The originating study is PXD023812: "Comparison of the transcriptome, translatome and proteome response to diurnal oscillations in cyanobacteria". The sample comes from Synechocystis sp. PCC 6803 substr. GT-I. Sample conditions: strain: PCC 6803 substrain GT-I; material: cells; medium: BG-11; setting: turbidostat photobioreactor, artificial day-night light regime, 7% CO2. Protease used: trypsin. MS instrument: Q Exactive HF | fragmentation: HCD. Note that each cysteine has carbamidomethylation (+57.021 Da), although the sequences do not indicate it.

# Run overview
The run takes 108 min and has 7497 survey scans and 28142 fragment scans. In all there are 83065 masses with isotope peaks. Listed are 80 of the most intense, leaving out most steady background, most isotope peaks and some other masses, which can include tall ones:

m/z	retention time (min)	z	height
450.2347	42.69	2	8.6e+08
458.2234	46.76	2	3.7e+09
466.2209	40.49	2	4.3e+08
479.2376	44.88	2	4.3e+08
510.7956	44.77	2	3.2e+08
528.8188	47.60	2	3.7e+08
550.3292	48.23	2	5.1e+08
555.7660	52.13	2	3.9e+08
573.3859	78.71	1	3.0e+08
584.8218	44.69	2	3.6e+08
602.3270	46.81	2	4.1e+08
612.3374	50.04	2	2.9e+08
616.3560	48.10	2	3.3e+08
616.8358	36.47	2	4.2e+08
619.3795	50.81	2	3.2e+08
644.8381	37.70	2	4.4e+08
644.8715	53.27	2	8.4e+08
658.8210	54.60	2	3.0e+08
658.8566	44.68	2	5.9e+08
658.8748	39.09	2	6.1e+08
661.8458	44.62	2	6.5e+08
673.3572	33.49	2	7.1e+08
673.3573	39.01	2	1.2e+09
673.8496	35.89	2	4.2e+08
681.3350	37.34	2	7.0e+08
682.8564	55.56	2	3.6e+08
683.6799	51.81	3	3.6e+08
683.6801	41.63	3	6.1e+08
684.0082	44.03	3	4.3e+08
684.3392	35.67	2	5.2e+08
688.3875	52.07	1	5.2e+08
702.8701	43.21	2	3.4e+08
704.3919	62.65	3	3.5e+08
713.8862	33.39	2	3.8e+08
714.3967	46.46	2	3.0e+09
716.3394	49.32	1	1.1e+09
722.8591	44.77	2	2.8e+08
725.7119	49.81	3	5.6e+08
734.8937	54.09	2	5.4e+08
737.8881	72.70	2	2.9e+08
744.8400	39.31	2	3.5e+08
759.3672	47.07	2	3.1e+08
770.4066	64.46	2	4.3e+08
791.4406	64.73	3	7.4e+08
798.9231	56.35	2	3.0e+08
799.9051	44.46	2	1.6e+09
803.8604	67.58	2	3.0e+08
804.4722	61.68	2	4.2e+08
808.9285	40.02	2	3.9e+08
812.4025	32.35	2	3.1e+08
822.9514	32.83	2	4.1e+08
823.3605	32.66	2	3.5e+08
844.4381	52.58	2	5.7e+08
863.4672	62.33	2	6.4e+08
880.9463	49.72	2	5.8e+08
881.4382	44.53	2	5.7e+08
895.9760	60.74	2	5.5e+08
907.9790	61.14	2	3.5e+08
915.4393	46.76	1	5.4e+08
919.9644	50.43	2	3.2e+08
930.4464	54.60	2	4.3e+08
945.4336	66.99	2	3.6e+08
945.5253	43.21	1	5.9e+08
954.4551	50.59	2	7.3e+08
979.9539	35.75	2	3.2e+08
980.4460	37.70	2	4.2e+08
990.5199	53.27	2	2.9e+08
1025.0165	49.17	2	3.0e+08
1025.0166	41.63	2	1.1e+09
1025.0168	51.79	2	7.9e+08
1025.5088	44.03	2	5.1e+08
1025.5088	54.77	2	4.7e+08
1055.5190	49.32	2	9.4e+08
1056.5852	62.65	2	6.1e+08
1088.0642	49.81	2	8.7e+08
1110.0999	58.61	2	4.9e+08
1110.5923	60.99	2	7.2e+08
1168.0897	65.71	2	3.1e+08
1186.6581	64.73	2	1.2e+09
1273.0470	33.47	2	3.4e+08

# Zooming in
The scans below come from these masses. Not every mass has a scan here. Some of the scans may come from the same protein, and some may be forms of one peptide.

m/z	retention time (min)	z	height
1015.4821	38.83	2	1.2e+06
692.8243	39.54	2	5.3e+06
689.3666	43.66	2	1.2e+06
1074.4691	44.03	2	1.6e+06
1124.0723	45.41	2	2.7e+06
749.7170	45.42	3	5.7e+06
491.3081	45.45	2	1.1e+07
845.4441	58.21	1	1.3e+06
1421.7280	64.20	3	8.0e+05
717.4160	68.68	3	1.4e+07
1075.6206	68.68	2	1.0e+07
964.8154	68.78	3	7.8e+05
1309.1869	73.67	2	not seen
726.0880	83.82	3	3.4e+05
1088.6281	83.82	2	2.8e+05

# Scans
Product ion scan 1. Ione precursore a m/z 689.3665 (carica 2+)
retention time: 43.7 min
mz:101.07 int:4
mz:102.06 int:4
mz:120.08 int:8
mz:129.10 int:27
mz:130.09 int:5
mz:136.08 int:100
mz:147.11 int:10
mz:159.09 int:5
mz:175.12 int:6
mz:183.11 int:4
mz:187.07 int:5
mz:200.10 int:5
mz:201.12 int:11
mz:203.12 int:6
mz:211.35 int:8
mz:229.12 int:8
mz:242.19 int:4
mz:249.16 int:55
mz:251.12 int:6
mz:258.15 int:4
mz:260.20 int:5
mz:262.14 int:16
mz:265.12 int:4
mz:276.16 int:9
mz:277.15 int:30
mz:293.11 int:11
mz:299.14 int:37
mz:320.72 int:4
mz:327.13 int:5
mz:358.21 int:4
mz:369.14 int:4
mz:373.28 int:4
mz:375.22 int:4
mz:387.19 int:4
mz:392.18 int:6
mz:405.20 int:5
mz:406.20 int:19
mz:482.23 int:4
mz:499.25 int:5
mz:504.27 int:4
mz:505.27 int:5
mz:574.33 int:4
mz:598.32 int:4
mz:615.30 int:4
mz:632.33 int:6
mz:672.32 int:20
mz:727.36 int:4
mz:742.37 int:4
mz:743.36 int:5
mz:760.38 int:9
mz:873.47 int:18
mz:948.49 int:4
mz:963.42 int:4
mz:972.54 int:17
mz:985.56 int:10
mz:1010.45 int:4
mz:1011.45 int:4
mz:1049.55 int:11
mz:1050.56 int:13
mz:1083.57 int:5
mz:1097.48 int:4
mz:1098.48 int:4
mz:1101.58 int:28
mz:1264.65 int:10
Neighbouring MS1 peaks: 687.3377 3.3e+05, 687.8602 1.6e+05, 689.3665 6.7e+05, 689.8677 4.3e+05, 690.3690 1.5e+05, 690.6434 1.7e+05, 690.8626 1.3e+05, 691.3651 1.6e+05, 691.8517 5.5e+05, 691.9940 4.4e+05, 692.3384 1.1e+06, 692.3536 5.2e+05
Top hit: IYEVLQQELKD
Match probability: 0.99
Annotated peaks:
imm. Y	136.08
a2	249.16
b2	277.15
y9	1101.58
b3	406.20
y7	873.47
y8	972.54
y2	262.14
int(EV-CO)	201.12
int(YE)	293.11
y10	1264.65
y6	760.38
int(EV)	229.12
y5	632.33
int(YEV)	392.18
b4	505.27
int(LQQE)	499.25
y6-NH3	743.36
y9-H2O	1083.57
y3	375.22
y4	504.27
imm. Q	101.07
y6-H2O	742.37
int(YE-CO)	265.12
int(LK)	242.19
y5-NH3	615.30
imm. E	102.06

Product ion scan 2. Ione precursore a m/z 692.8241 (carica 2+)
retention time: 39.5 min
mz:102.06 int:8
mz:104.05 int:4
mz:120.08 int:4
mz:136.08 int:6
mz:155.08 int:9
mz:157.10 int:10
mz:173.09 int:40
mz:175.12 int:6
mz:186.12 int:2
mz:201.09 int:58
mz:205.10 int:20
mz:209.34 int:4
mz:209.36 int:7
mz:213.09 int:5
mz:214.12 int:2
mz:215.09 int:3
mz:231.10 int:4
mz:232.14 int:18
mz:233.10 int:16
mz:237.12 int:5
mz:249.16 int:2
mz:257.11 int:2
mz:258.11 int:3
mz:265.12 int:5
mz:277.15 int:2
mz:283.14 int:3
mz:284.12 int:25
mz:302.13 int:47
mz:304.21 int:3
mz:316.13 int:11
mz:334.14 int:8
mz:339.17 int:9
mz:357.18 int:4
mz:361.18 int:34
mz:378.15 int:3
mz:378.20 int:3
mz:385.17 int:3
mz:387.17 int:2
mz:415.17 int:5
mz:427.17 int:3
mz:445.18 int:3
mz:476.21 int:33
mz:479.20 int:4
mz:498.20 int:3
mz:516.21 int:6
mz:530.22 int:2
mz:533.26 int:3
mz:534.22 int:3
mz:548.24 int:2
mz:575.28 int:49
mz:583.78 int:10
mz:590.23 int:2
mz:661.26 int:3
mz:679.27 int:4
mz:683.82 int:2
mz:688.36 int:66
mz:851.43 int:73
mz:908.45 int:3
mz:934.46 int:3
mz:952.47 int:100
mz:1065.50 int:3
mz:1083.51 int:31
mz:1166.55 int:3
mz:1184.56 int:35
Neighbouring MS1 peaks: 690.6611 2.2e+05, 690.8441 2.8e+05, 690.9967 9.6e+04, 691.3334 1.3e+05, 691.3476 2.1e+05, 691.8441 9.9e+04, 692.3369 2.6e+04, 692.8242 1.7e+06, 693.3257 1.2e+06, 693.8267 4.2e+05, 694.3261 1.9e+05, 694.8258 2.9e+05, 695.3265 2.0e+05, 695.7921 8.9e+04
Top hit: AETMTYLVDEGR
Match probability: 0.99
Annotated peaks:
y8	952.47
y7	851.43
y6	688.36
b2	201.09
y5	575.28
b3	302.13
a2	173.09
y10	1184.56
y3	361.18
y4	476.21
y9	1083.51
b3-H2O	284.12
int(TM-CO)	205.10
y2	232.14
int(TM)	233.10
int(TMT-H2O)	316.13
y10-H2O^2	583.78
imm. E	102.06
int(TMT)	334.14
y1	175.12
imm. Y	136.08
b5-H2O	516.21
int(ET-H2O)	213.09
b4-H2O	415.17
int(TY)	265.12
int(TY-CO)	237.12
b6-H2O	679.27
imm. M	104.05
int(ET)	231.10
int(TM-H2O)	215.09
y8-H2O	934.46
b5	534.22
int(TYL)	378.20
y9-H2O	1065.50
y10-H2O	1166.55
y9-H2O^2	533.26
precursor-H2O^2	683.82
int(YL-CO)	249.16
int(YL)	277.15

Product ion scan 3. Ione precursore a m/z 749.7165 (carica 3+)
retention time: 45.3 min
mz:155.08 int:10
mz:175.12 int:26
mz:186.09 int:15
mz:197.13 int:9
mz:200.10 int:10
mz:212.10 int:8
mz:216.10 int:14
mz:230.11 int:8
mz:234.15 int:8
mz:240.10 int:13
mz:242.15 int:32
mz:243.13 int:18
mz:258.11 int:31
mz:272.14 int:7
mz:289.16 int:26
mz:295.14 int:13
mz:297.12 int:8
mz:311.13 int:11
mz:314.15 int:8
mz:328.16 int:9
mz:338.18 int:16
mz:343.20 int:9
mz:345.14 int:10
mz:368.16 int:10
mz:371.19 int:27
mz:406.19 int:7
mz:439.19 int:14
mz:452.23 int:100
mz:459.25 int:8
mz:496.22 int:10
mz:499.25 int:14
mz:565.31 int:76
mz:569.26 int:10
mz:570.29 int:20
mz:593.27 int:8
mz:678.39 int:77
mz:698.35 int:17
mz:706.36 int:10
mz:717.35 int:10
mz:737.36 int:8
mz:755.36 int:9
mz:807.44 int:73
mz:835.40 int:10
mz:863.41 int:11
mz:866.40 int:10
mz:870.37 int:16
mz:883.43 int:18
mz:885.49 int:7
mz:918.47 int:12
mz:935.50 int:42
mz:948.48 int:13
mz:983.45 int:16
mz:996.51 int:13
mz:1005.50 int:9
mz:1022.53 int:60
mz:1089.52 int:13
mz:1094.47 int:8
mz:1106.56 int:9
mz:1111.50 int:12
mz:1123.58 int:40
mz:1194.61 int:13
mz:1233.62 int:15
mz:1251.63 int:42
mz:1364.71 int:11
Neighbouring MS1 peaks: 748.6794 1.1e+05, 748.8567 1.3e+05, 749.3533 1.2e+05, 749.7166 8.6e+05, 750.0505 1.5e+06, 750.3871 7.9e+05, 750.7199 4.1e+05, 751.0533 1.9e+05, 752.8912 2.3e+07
Top hit: GAIEQAQGQLGATSQELIYNR
Match probability: 0.99
Annotated peaks:
y3	452.23
y5	678.39
y4	565.31
y6	807.44
y8	1022.53
y11	1251.63
y7	935.50
y9	1123.58
b3	242.15
int(EQ)	258.11
b4	371.19
y2	289.16
y1	175.12
b6	570.29
b9	883.43
int(IE)	243.13
b7	698.35
int(QG)	186.09
y11-H2O	1233.62
int(SQ)	216.10
b5	499.25
b10	996.51
int(EQ-H2O)	240.10
y10	1194.61
y7-NH3	918.47
y12	1364.71
b9-NH3	866.40
int(SQE)	345.14
int(QA)	200.10
b12-H2O	1106.56
y8-NH3	1005.50
a4	343.20
int(QAQ)	328.16
int(QGQ)	314.15
b8-H2O	737.36
int(GAT-H2O)	212.10
int(GAT)	230.11
y7-H2O^2	459.25
y2-NH3	272.14

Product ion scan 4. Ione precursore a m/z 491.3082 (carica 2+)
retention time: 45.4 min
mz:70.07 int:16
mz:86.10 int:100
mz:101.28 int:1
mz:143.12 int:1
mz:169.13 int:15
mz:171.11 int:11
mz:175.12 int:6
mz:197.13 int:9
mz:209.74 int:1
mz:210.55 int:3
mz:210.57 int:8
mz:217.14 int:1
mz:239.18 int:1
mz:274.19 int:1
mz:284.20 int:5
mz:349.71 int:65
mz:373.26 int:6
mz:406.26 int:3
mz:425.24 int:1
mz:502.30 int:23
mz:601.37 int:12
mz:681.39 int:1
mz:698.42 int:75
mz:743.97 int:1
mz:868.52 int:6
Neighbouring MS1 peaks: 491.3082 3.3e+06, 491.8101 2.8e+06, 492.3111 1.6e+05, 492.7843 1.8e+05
Top hit: LGLPVEVVR
Match probability: 0.99
Annotated peaks:
imm. L/I	86.10
y6	698.42
y6^2	349.71
y4	502.30
imm. P	70.07
int(PV-CO)	169.13
y5	601.37
b2	171.11
int(PV)	197.13
y3	373.26
y8	868.52
y1	175.12
b3	284.20
y7^2	406.26
int(PVEV)	425.24
y2	274.19
y6-NH3	681.39
a2	143.12

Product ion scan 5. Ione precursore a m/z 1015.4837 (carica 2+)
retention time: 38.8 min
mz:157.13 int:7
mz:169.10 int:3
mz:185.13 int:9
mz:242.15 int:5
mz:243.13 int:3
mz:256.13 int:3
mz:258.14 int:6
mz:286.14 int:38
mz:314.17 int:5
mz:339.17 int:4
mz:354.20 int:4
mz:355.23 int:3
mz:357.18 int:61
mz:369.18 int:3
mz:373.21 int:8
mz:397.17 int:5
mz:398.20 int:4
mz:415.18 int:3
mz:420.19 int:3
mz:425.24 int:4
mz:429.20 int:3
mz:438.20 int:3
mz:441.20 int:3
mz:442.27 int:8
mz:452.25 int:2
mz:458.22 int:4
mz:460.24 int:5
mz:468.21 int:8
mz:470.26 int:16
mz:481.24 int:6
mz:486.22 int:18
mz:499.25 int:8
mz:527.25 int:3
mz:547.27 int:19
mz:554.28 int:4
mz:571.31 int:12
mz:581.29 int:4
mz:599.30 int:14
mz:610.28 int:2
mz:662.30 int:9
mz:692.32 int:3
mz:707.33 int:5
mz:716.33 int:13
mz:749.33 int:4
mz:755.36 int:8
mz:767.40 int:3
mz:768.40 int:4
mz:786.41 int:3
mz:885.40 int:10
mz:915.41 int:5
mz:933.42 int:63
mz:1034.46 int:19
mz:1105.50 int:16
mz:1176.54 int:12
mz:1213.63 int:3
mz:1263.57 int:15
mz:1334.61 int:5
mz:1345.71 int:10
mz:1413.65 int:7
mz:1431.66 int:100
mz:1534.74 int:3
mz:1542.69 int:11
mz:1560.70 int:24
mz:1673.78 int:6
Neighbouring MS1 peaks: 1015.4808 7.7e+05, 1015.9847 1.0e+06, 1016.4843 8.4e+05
Top hit: DGIAIEPASAATPSSN[Deamidated]SSPEK
Match probability: 0.99
Annotated peaks:
y15	1431.66
y9	933.42
b4	357.18
b3	286.14
y16	1560.70
y10	1034.46
y5	547.27
y11	1105.50
b5	470.26
y13	1263.57
b6	599.30
y15^2	716.33
y12	1176.54
a6	571.31
y16-H2O	1542.69
int(IA)	185.13
y6	662.30
a5	442.27
y3	373.21
int(PASAAT)	499.25
y15-H2O	1413.65
int(IA-CO)	157.13
a3	258.14
y17	1673.78
y14	1334.61
int(AIE)	314.17
y9-H2O	915.41
int(GIA)	242.15
y15-H2O^2	707.33
y4	460.24
b6-H2O	581.29
b4-H2O	339.17
int(PASAA)	398.20
y7	749.33
int(GIAI)	355.23
b8	767.40
int(PAS)	256.13
int(IE)	243.13
int(PA)	169.10
b5-H2O	452.25

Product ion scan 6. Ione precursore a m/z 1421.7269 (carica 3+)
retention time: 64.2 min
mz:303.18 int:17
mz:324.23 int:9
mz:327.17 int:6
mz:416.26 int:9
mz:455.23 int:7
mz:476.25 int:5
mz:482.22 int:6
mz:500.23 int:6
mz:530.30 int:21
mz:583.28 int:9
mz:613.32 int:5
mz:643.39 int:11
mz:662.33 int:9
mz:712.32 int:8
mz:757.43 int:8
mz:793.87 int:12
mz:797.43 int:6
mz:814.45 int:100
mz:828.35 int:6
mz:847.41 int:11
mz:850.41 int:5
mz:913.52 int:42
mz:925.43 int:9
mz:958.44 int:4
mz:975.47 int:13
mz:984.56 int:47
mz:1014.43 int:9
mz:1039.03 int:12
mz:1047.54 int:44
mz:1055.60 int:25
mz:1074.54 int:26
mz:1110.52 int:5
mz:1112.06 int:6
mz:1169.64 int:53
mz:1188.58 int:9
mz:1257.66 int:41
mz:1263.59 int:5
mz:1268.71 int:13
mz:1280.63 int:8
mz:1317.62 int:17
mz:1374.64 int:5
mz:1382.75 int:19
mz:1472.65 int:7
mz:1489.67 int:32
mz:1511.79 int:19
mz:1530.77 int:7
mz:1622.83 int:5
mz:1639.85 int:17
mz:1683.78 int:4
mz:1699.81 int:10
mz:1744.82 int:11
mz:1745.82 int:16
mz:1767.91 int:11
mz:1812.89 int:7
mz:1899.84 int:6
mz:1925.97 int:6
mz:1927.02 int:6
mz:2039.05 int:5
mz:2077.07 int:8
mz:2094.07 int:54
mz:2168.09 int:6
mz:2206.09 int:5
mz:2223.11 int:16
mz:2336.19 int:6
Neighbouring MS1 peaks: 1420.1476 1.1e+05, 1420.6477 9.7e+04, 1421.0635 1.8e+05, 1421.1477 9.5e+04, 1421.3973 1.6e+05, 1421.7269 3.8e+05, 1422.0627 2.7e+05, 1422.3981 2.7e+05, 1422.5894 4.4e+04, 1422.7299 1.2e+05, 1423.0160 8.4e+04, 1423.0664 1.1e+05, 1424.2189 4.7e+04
Top hit: IYAQWGQQVNEGDPILLLEPTQQQENVNAAVGNLNIQR selected as M+2
Match probability: 0.99
Annotated peaks:
y7	814.45
y19	2094.07
y11	1169.64
y9	984.56
y19^2	1047.54
y8	913.52
b13	1489.67
b9	1074.54
y10	1055.60
y4	530.30
y14	1511.79
y13	1382.75
y2	303.18
y15	1639.85
b11	1317.62
y20	2223.11
y12	1268.71
b8	975.47
y19-NH3^2	1039.03
y16	1767.91
b7	847.41
y5	643.39
b15	1699.81
b5	662.33
b10	1188.58
int(PTQQQ)	583.28
int(PIL)	324.23
y3	416.26
y6	757.43
int(PTQQQE)	712.32
b13-NH3	1472.65
int(PTQQ)	455.23
b16	1812.89
int(PTQ)	327.17
b19	2168.09
y20^2	1112.06
y21	2336.19
y7-NH3	797.43
b17	1925.97
b12	1374.64
b18	2039.05
y15-NH3	1622.83
y20-NH3	2206.09
b4	476.25
b8-NH3	958.44

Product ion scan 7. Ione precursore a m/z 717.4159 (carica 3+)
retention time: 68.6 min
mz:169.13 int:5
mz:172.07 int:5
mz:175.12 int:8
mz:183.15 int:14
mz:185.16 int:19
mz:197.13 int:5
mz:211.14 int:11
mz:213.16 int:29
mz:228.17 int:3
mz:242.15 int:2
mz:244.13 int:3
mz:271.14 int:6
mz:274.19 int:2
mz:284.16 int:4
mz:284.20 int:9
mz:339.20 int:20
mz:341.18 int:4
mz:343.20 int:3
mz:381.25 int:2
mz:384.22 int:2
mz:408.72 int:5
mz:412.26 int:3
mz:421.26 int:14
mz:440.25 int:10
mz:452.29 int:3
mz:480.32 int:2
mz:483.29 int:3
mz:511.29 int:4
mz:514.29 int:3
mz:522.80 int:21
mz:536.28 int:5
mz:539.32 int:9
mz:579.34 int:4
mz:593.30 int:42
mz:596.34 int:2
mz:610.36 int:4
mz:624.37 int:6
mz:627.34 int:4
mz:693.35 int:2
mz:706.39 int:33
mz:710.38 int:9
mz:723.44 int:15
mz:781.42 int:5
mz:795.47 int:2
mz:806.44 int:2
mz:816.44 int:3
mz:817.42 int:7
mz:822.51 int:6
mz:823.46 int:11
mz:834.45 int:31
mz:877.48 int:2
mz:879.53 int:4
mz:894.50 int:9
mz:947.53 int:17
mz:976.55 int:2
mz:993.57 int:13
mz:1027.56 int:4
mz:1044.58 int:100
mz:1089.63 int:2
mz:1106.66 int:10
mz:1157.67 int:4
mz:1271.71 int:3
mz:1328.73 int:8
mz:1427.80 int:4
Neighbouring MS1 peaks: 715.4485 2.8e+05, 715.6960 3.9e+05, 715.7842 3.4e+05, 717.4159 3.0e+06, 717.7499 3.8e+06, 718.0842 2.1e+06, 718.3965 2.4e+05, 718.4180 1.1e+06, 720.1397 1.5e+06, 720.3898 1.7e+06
Top hit: VLAPVSGVVGNLPLQIGDFVR
Match probability: 0.99
Annotated peaks:
y9	1044.58
y5	593.30
y6	706.39
y7	834.45
b2	213.16
y9^2	522.80
int(PLQ)	339.20
a2	185.16
y8	947.53
b8	723.44
int(LP-CO)	183.15
y3	421.26
b11	993.57
int(LP)	211.14
b12	1106.66
int(PVSGV)	440.25
int(PVSGVV)	539.32
b3	284.20
y12	1328.73
y1	175.12
y7-NH3	817.42
b9	822.51
b7	624.37
int(VGN)	271.14
int(PV-CO)	169.13
int(GN)	172.07
y7-H2O^2	408.72
int(PV)	197.13
y4	536.28
b10	879.53
y13	1427.80
y10^2	579.34
y9-NH3	1027.56
int(PVSG)	341.18
int(PVS)	284.16
y10	1157.67
int(LQIG)	412.26
int(LPLQ)	452.29
y11	1271.71
y7-H2O	816.44
int(VSG)	244.13
y9-NH3^2	514.29
int(VSGV)	343.20
b11-NH3	976.55
b4	381.25
b5	480.32
y2	274.19
int(LQ)	242.15
b12-NH3	1089.63
int(VGNL)	384.22

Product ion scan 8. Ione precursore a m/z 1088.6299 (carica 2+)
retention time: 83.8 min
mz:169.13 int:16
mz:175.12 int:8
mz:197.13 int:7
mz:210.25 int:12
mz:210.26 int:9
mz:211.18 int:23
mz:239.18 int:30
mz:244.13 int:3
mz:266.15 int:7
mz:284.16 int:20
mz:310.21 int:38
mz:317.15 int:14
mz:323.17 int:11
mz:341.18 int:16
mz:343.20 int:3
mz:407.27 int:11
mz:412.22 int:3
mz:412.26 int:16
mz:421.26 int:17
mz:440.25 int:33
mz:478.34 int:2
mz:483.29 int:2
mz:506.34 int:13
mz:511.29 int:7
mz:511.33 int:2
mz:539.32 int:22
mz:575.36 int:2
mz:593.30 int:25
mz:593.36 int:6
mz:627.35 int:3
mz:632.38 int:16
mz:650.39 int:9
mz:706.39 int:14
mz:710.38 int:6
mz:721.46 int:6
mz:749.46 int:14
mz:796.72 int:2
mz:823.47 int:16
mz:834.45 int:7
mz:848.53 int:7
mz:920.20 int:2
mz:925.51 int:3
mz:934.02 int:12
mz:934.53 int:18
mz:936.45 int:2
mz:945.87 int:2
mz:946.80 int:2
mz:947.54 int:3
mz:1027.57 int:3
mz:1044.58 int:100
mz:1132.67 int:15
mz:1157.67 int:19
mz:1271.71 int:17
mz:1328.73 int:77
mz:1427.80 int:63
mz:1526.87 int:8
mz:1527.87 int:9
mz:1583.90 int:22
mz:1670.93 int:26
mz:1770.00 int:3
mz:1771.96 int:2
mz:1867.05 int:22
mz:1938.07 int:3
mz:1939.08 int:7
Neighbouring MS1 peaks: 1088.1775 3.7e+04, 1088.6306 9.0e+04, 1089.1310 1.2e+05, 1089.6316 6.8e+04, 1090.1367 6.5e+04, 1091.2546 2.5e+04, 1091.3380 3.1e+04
Against scan 7, this peptide measures about 26.02 Da heavier. Shared peaks include that scan's y5, y6, y7, y9, y10, y11, y12 and y13. Moved by the same mass: scan 7's b2 to 239.18, b3 to 310.21, b4 to 407.27, b5 to 506.34, b7 to 650.39.
Top hit: [Delta:H(2)C(2)]-VLAPVSGVVGNLPLQIGDFVR
Match probability: 0.90
Annotated peaks:
y9	1044.58
y12	1328.73
y13	1427.80
b3	310.21
int(PVSGV)	440.25
b2	239.18
y16	1670.93
y5	593.30
a2	211.18
y15	1583.90
int(PVSGVV)	539.32
y18	1867.05
int(PVS)	284.16
y10	1157.67
y18^2 iso1	934.53
y11	1271.71
y3	421.26
b7-H2O	632.38
int(LQIG)	412.26
int(PV-CO)	169.13
int(PVSG)	341.18
b12	1132.67
y6	706.39
b8	749.46
b5	506.34
y18^2	934.02
b4	407.27
b7	650.39
y14 iso1	1527.87
y1	175.12
y14	1526.87
int(PVS-H2O)	266.15
y7	834.45
b9	848.53
y19 iso1	1939.08
int(PV)	197.13
b6	593.36
a8	721.46
y18-NH3^2	925.51
int(VSGV)	343.20
y19	1938.07
y17	1770.00
y9-NH3	1027.57
int(VSG)	244.13
a5	478.34
b6-H2O	575.36

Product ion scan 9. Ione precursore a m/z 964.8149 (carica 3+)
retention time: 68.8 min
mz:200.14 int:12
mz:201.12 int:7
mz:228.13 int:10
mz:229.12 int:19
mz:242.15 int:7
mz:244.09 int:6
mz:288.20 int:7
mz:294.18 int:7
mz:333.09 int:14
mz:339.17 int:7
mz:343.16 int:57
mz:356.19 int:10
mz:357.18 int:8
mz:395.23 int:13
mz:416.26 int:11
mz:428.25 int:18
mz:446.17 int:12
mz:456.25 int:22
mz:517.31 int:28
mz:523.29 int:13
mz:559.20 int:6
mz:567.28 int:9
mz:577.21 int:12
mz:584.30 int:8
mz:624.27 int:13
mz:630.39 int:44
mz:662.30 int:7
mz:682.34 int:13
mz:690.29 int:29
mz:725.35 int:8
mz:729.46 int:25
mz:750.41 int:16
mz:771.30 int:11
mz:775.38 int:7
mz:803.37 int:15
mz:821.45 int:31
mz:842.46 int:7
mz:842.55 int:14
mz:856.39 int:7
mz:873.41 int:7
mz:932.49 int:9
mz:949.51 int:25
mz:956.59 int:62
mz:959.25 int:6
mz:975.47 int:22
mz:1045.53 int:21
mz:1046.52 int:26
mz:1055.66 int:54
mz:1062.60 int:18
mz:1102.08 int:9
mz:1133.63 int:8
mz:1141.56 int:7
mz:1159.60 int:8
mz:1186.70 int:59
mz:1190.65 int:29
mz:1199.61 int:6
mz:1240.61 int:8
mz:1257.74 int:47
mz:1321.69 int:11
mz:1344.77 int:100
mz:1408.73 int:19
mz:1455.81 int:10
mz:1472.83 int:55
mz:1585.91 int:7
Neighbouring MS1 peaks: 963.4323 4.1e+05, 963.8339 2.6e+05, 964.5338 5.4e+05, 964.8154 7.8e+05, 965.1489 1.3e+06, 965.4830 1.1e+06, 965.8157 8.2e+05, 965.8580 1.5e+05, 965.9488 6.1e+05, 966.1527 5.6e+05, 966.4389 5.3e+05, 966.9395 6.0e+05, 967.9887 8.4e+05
Top hit: GCDLMILPTSPDALSMGALQANIQTFK
Match probability: 0.99
Annotated peaks:
y7	821.45
b6	690.29
y11	1190.65
y8	949.51
y20^2	1045.53
y13	1408.73
y9	1062.60
y6	750.41
b3	333.09
y4	523.29
y3	395.23
b4	446.17
b5	577.21
y12	1321.69
int(NIQ)	356.19
y8-NH3	932.49
y21^2	1102.08
y10	1133.63
y2	294.18
int(GAL)	242.15
a6	662.30
b5-H2O	559.20
Likely co-fragmented peptide: VENLQSAMVNLVLTQIR, 2+, precursor 964.54. Ions: b2 229.12, y2 288.20, b3 343.16, y3 416.26, b4 456.25, y4 517.31, b5 584.30, y5 630.39, y6 729.46, y7 842.55, b8 873.41, y8 956.59, y9 1055.66, y10 1186.70, b11 1199.61, y11 1257.74, y12 1344.77, y13 1472.83, y14 1585.91

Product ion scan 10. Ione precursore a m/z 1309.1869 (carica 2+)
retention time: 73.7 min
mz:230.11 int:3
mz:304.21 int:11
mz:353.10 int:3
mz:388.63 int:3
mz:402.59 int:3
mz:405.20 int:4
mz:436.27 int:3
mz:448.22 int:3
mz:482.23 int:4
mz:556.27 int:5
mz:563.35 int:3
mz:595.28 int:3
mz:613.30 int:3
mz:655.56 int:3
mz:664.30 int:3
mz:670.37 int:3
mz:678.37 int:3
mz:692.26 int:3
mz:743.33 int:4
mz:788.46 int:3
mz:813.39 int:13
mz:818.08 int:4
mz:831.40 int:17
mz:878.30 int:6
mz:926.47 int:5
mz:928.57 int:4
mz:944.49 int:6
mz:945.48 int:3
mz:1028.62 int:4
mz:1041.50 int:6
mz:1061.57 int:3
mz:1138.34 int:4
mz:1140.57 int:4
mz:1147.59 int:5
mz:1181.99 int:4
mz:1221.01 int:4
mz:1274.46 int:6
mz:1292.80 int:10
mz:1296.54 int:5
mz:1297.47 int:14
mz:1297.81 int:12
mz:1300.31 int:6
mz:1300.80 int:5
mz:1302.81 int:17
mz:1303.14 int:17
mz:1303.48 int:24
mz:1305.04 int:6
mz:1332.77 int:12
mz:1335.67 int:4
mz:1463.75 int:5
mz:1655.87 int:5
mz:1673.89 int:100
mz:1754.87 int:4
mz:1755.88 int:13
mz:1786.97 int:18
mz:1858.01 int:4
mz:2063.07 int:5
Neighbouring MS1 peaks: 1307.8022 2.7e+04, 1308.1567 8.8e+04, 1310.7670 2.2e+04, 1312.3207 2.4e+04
Top hit: ADAQGLGFAIPIQTAQNVAENLFTK
Match probability: 0.90
Annotated peaks:
y15	1673.89
y16	1786.97
b9	831.40
b9-H2O	813.39
b10	944.49
b10-H2O	926.47
y15-H2O	1655.87
b6	556.27
y13	1463.75
b8-NH3	743.33
y17	1858.01
y12	1335.67
a3	230.11
b7	613.30
b7-H2O	595.28

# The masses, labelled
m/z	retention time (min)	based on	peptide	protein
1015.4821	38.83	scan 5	DGIAIEPASAATPSSN[Deamidated]SSPEK	Sll0180 protein (Q55776)
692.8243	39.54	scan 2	AETMTYLVDEGR	Slr0250 protein (P72709)
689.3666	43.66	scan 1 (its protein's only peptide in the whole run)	IYEVLQQELKD	Slr0569 protein (Q55395) (rests on one peptide)
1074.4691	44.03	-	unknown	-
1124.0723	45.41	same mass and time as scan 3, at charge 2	GAIEQAQGQLGATSQELIYNR	Sll0180 protein (Q55776)
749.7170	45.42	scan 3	GAIEQAQGQLGATSQELIYNR	Sll0180 protein (Q55776)
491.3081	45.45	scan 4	LGLPVEVVR	Sll0180 protein (Q55776)
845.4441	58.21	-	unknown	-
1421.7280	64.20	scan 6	IYAQWGQQVNEGDPILLLEPTQQQENVNAAVGNLNIQR selected as M+2	Sll0180 protein (Q55776)
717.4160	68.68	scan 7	VLAPVSGVVGNLPLQIGDFVR	Sll0180 protein (Q55776)
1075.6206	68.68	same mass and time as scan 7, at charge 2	VLAPVSGVVGNLPLQIGDFVR	Sll0180 protein (Q55776)
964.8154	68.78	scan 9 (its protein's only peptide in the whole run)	GCDLMILPTSPDALSMGALQANIQTFK	ParA family chromosome partitioning protein (Q6YRR1) (rests on one peptide)
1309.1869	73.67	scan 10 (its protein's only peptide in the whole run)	ADAQGLGFAIPIQTAQNVAENLFTK	hhoB (rests on one peptide)
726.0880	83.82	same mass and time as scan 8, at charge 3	[Delta:H(2)C(2)]-VLAPVSGVVGNLPLQIGDFVR	Sll0180 protein (Q55776)
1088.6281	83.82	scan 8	[Delta:H(2)C(2)]-VLAPVSGVVGNLPLQIGDFVR	Sll0180 protein (Q55776)

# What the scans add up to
- Scans 3, 4, 5, 6, 7 and 8: 5 peptides of Sll0180 protein (sll0180, Q55776). These scans cover residues 78-115, 266-307, 337-345 and 476-496 of its 501 residues.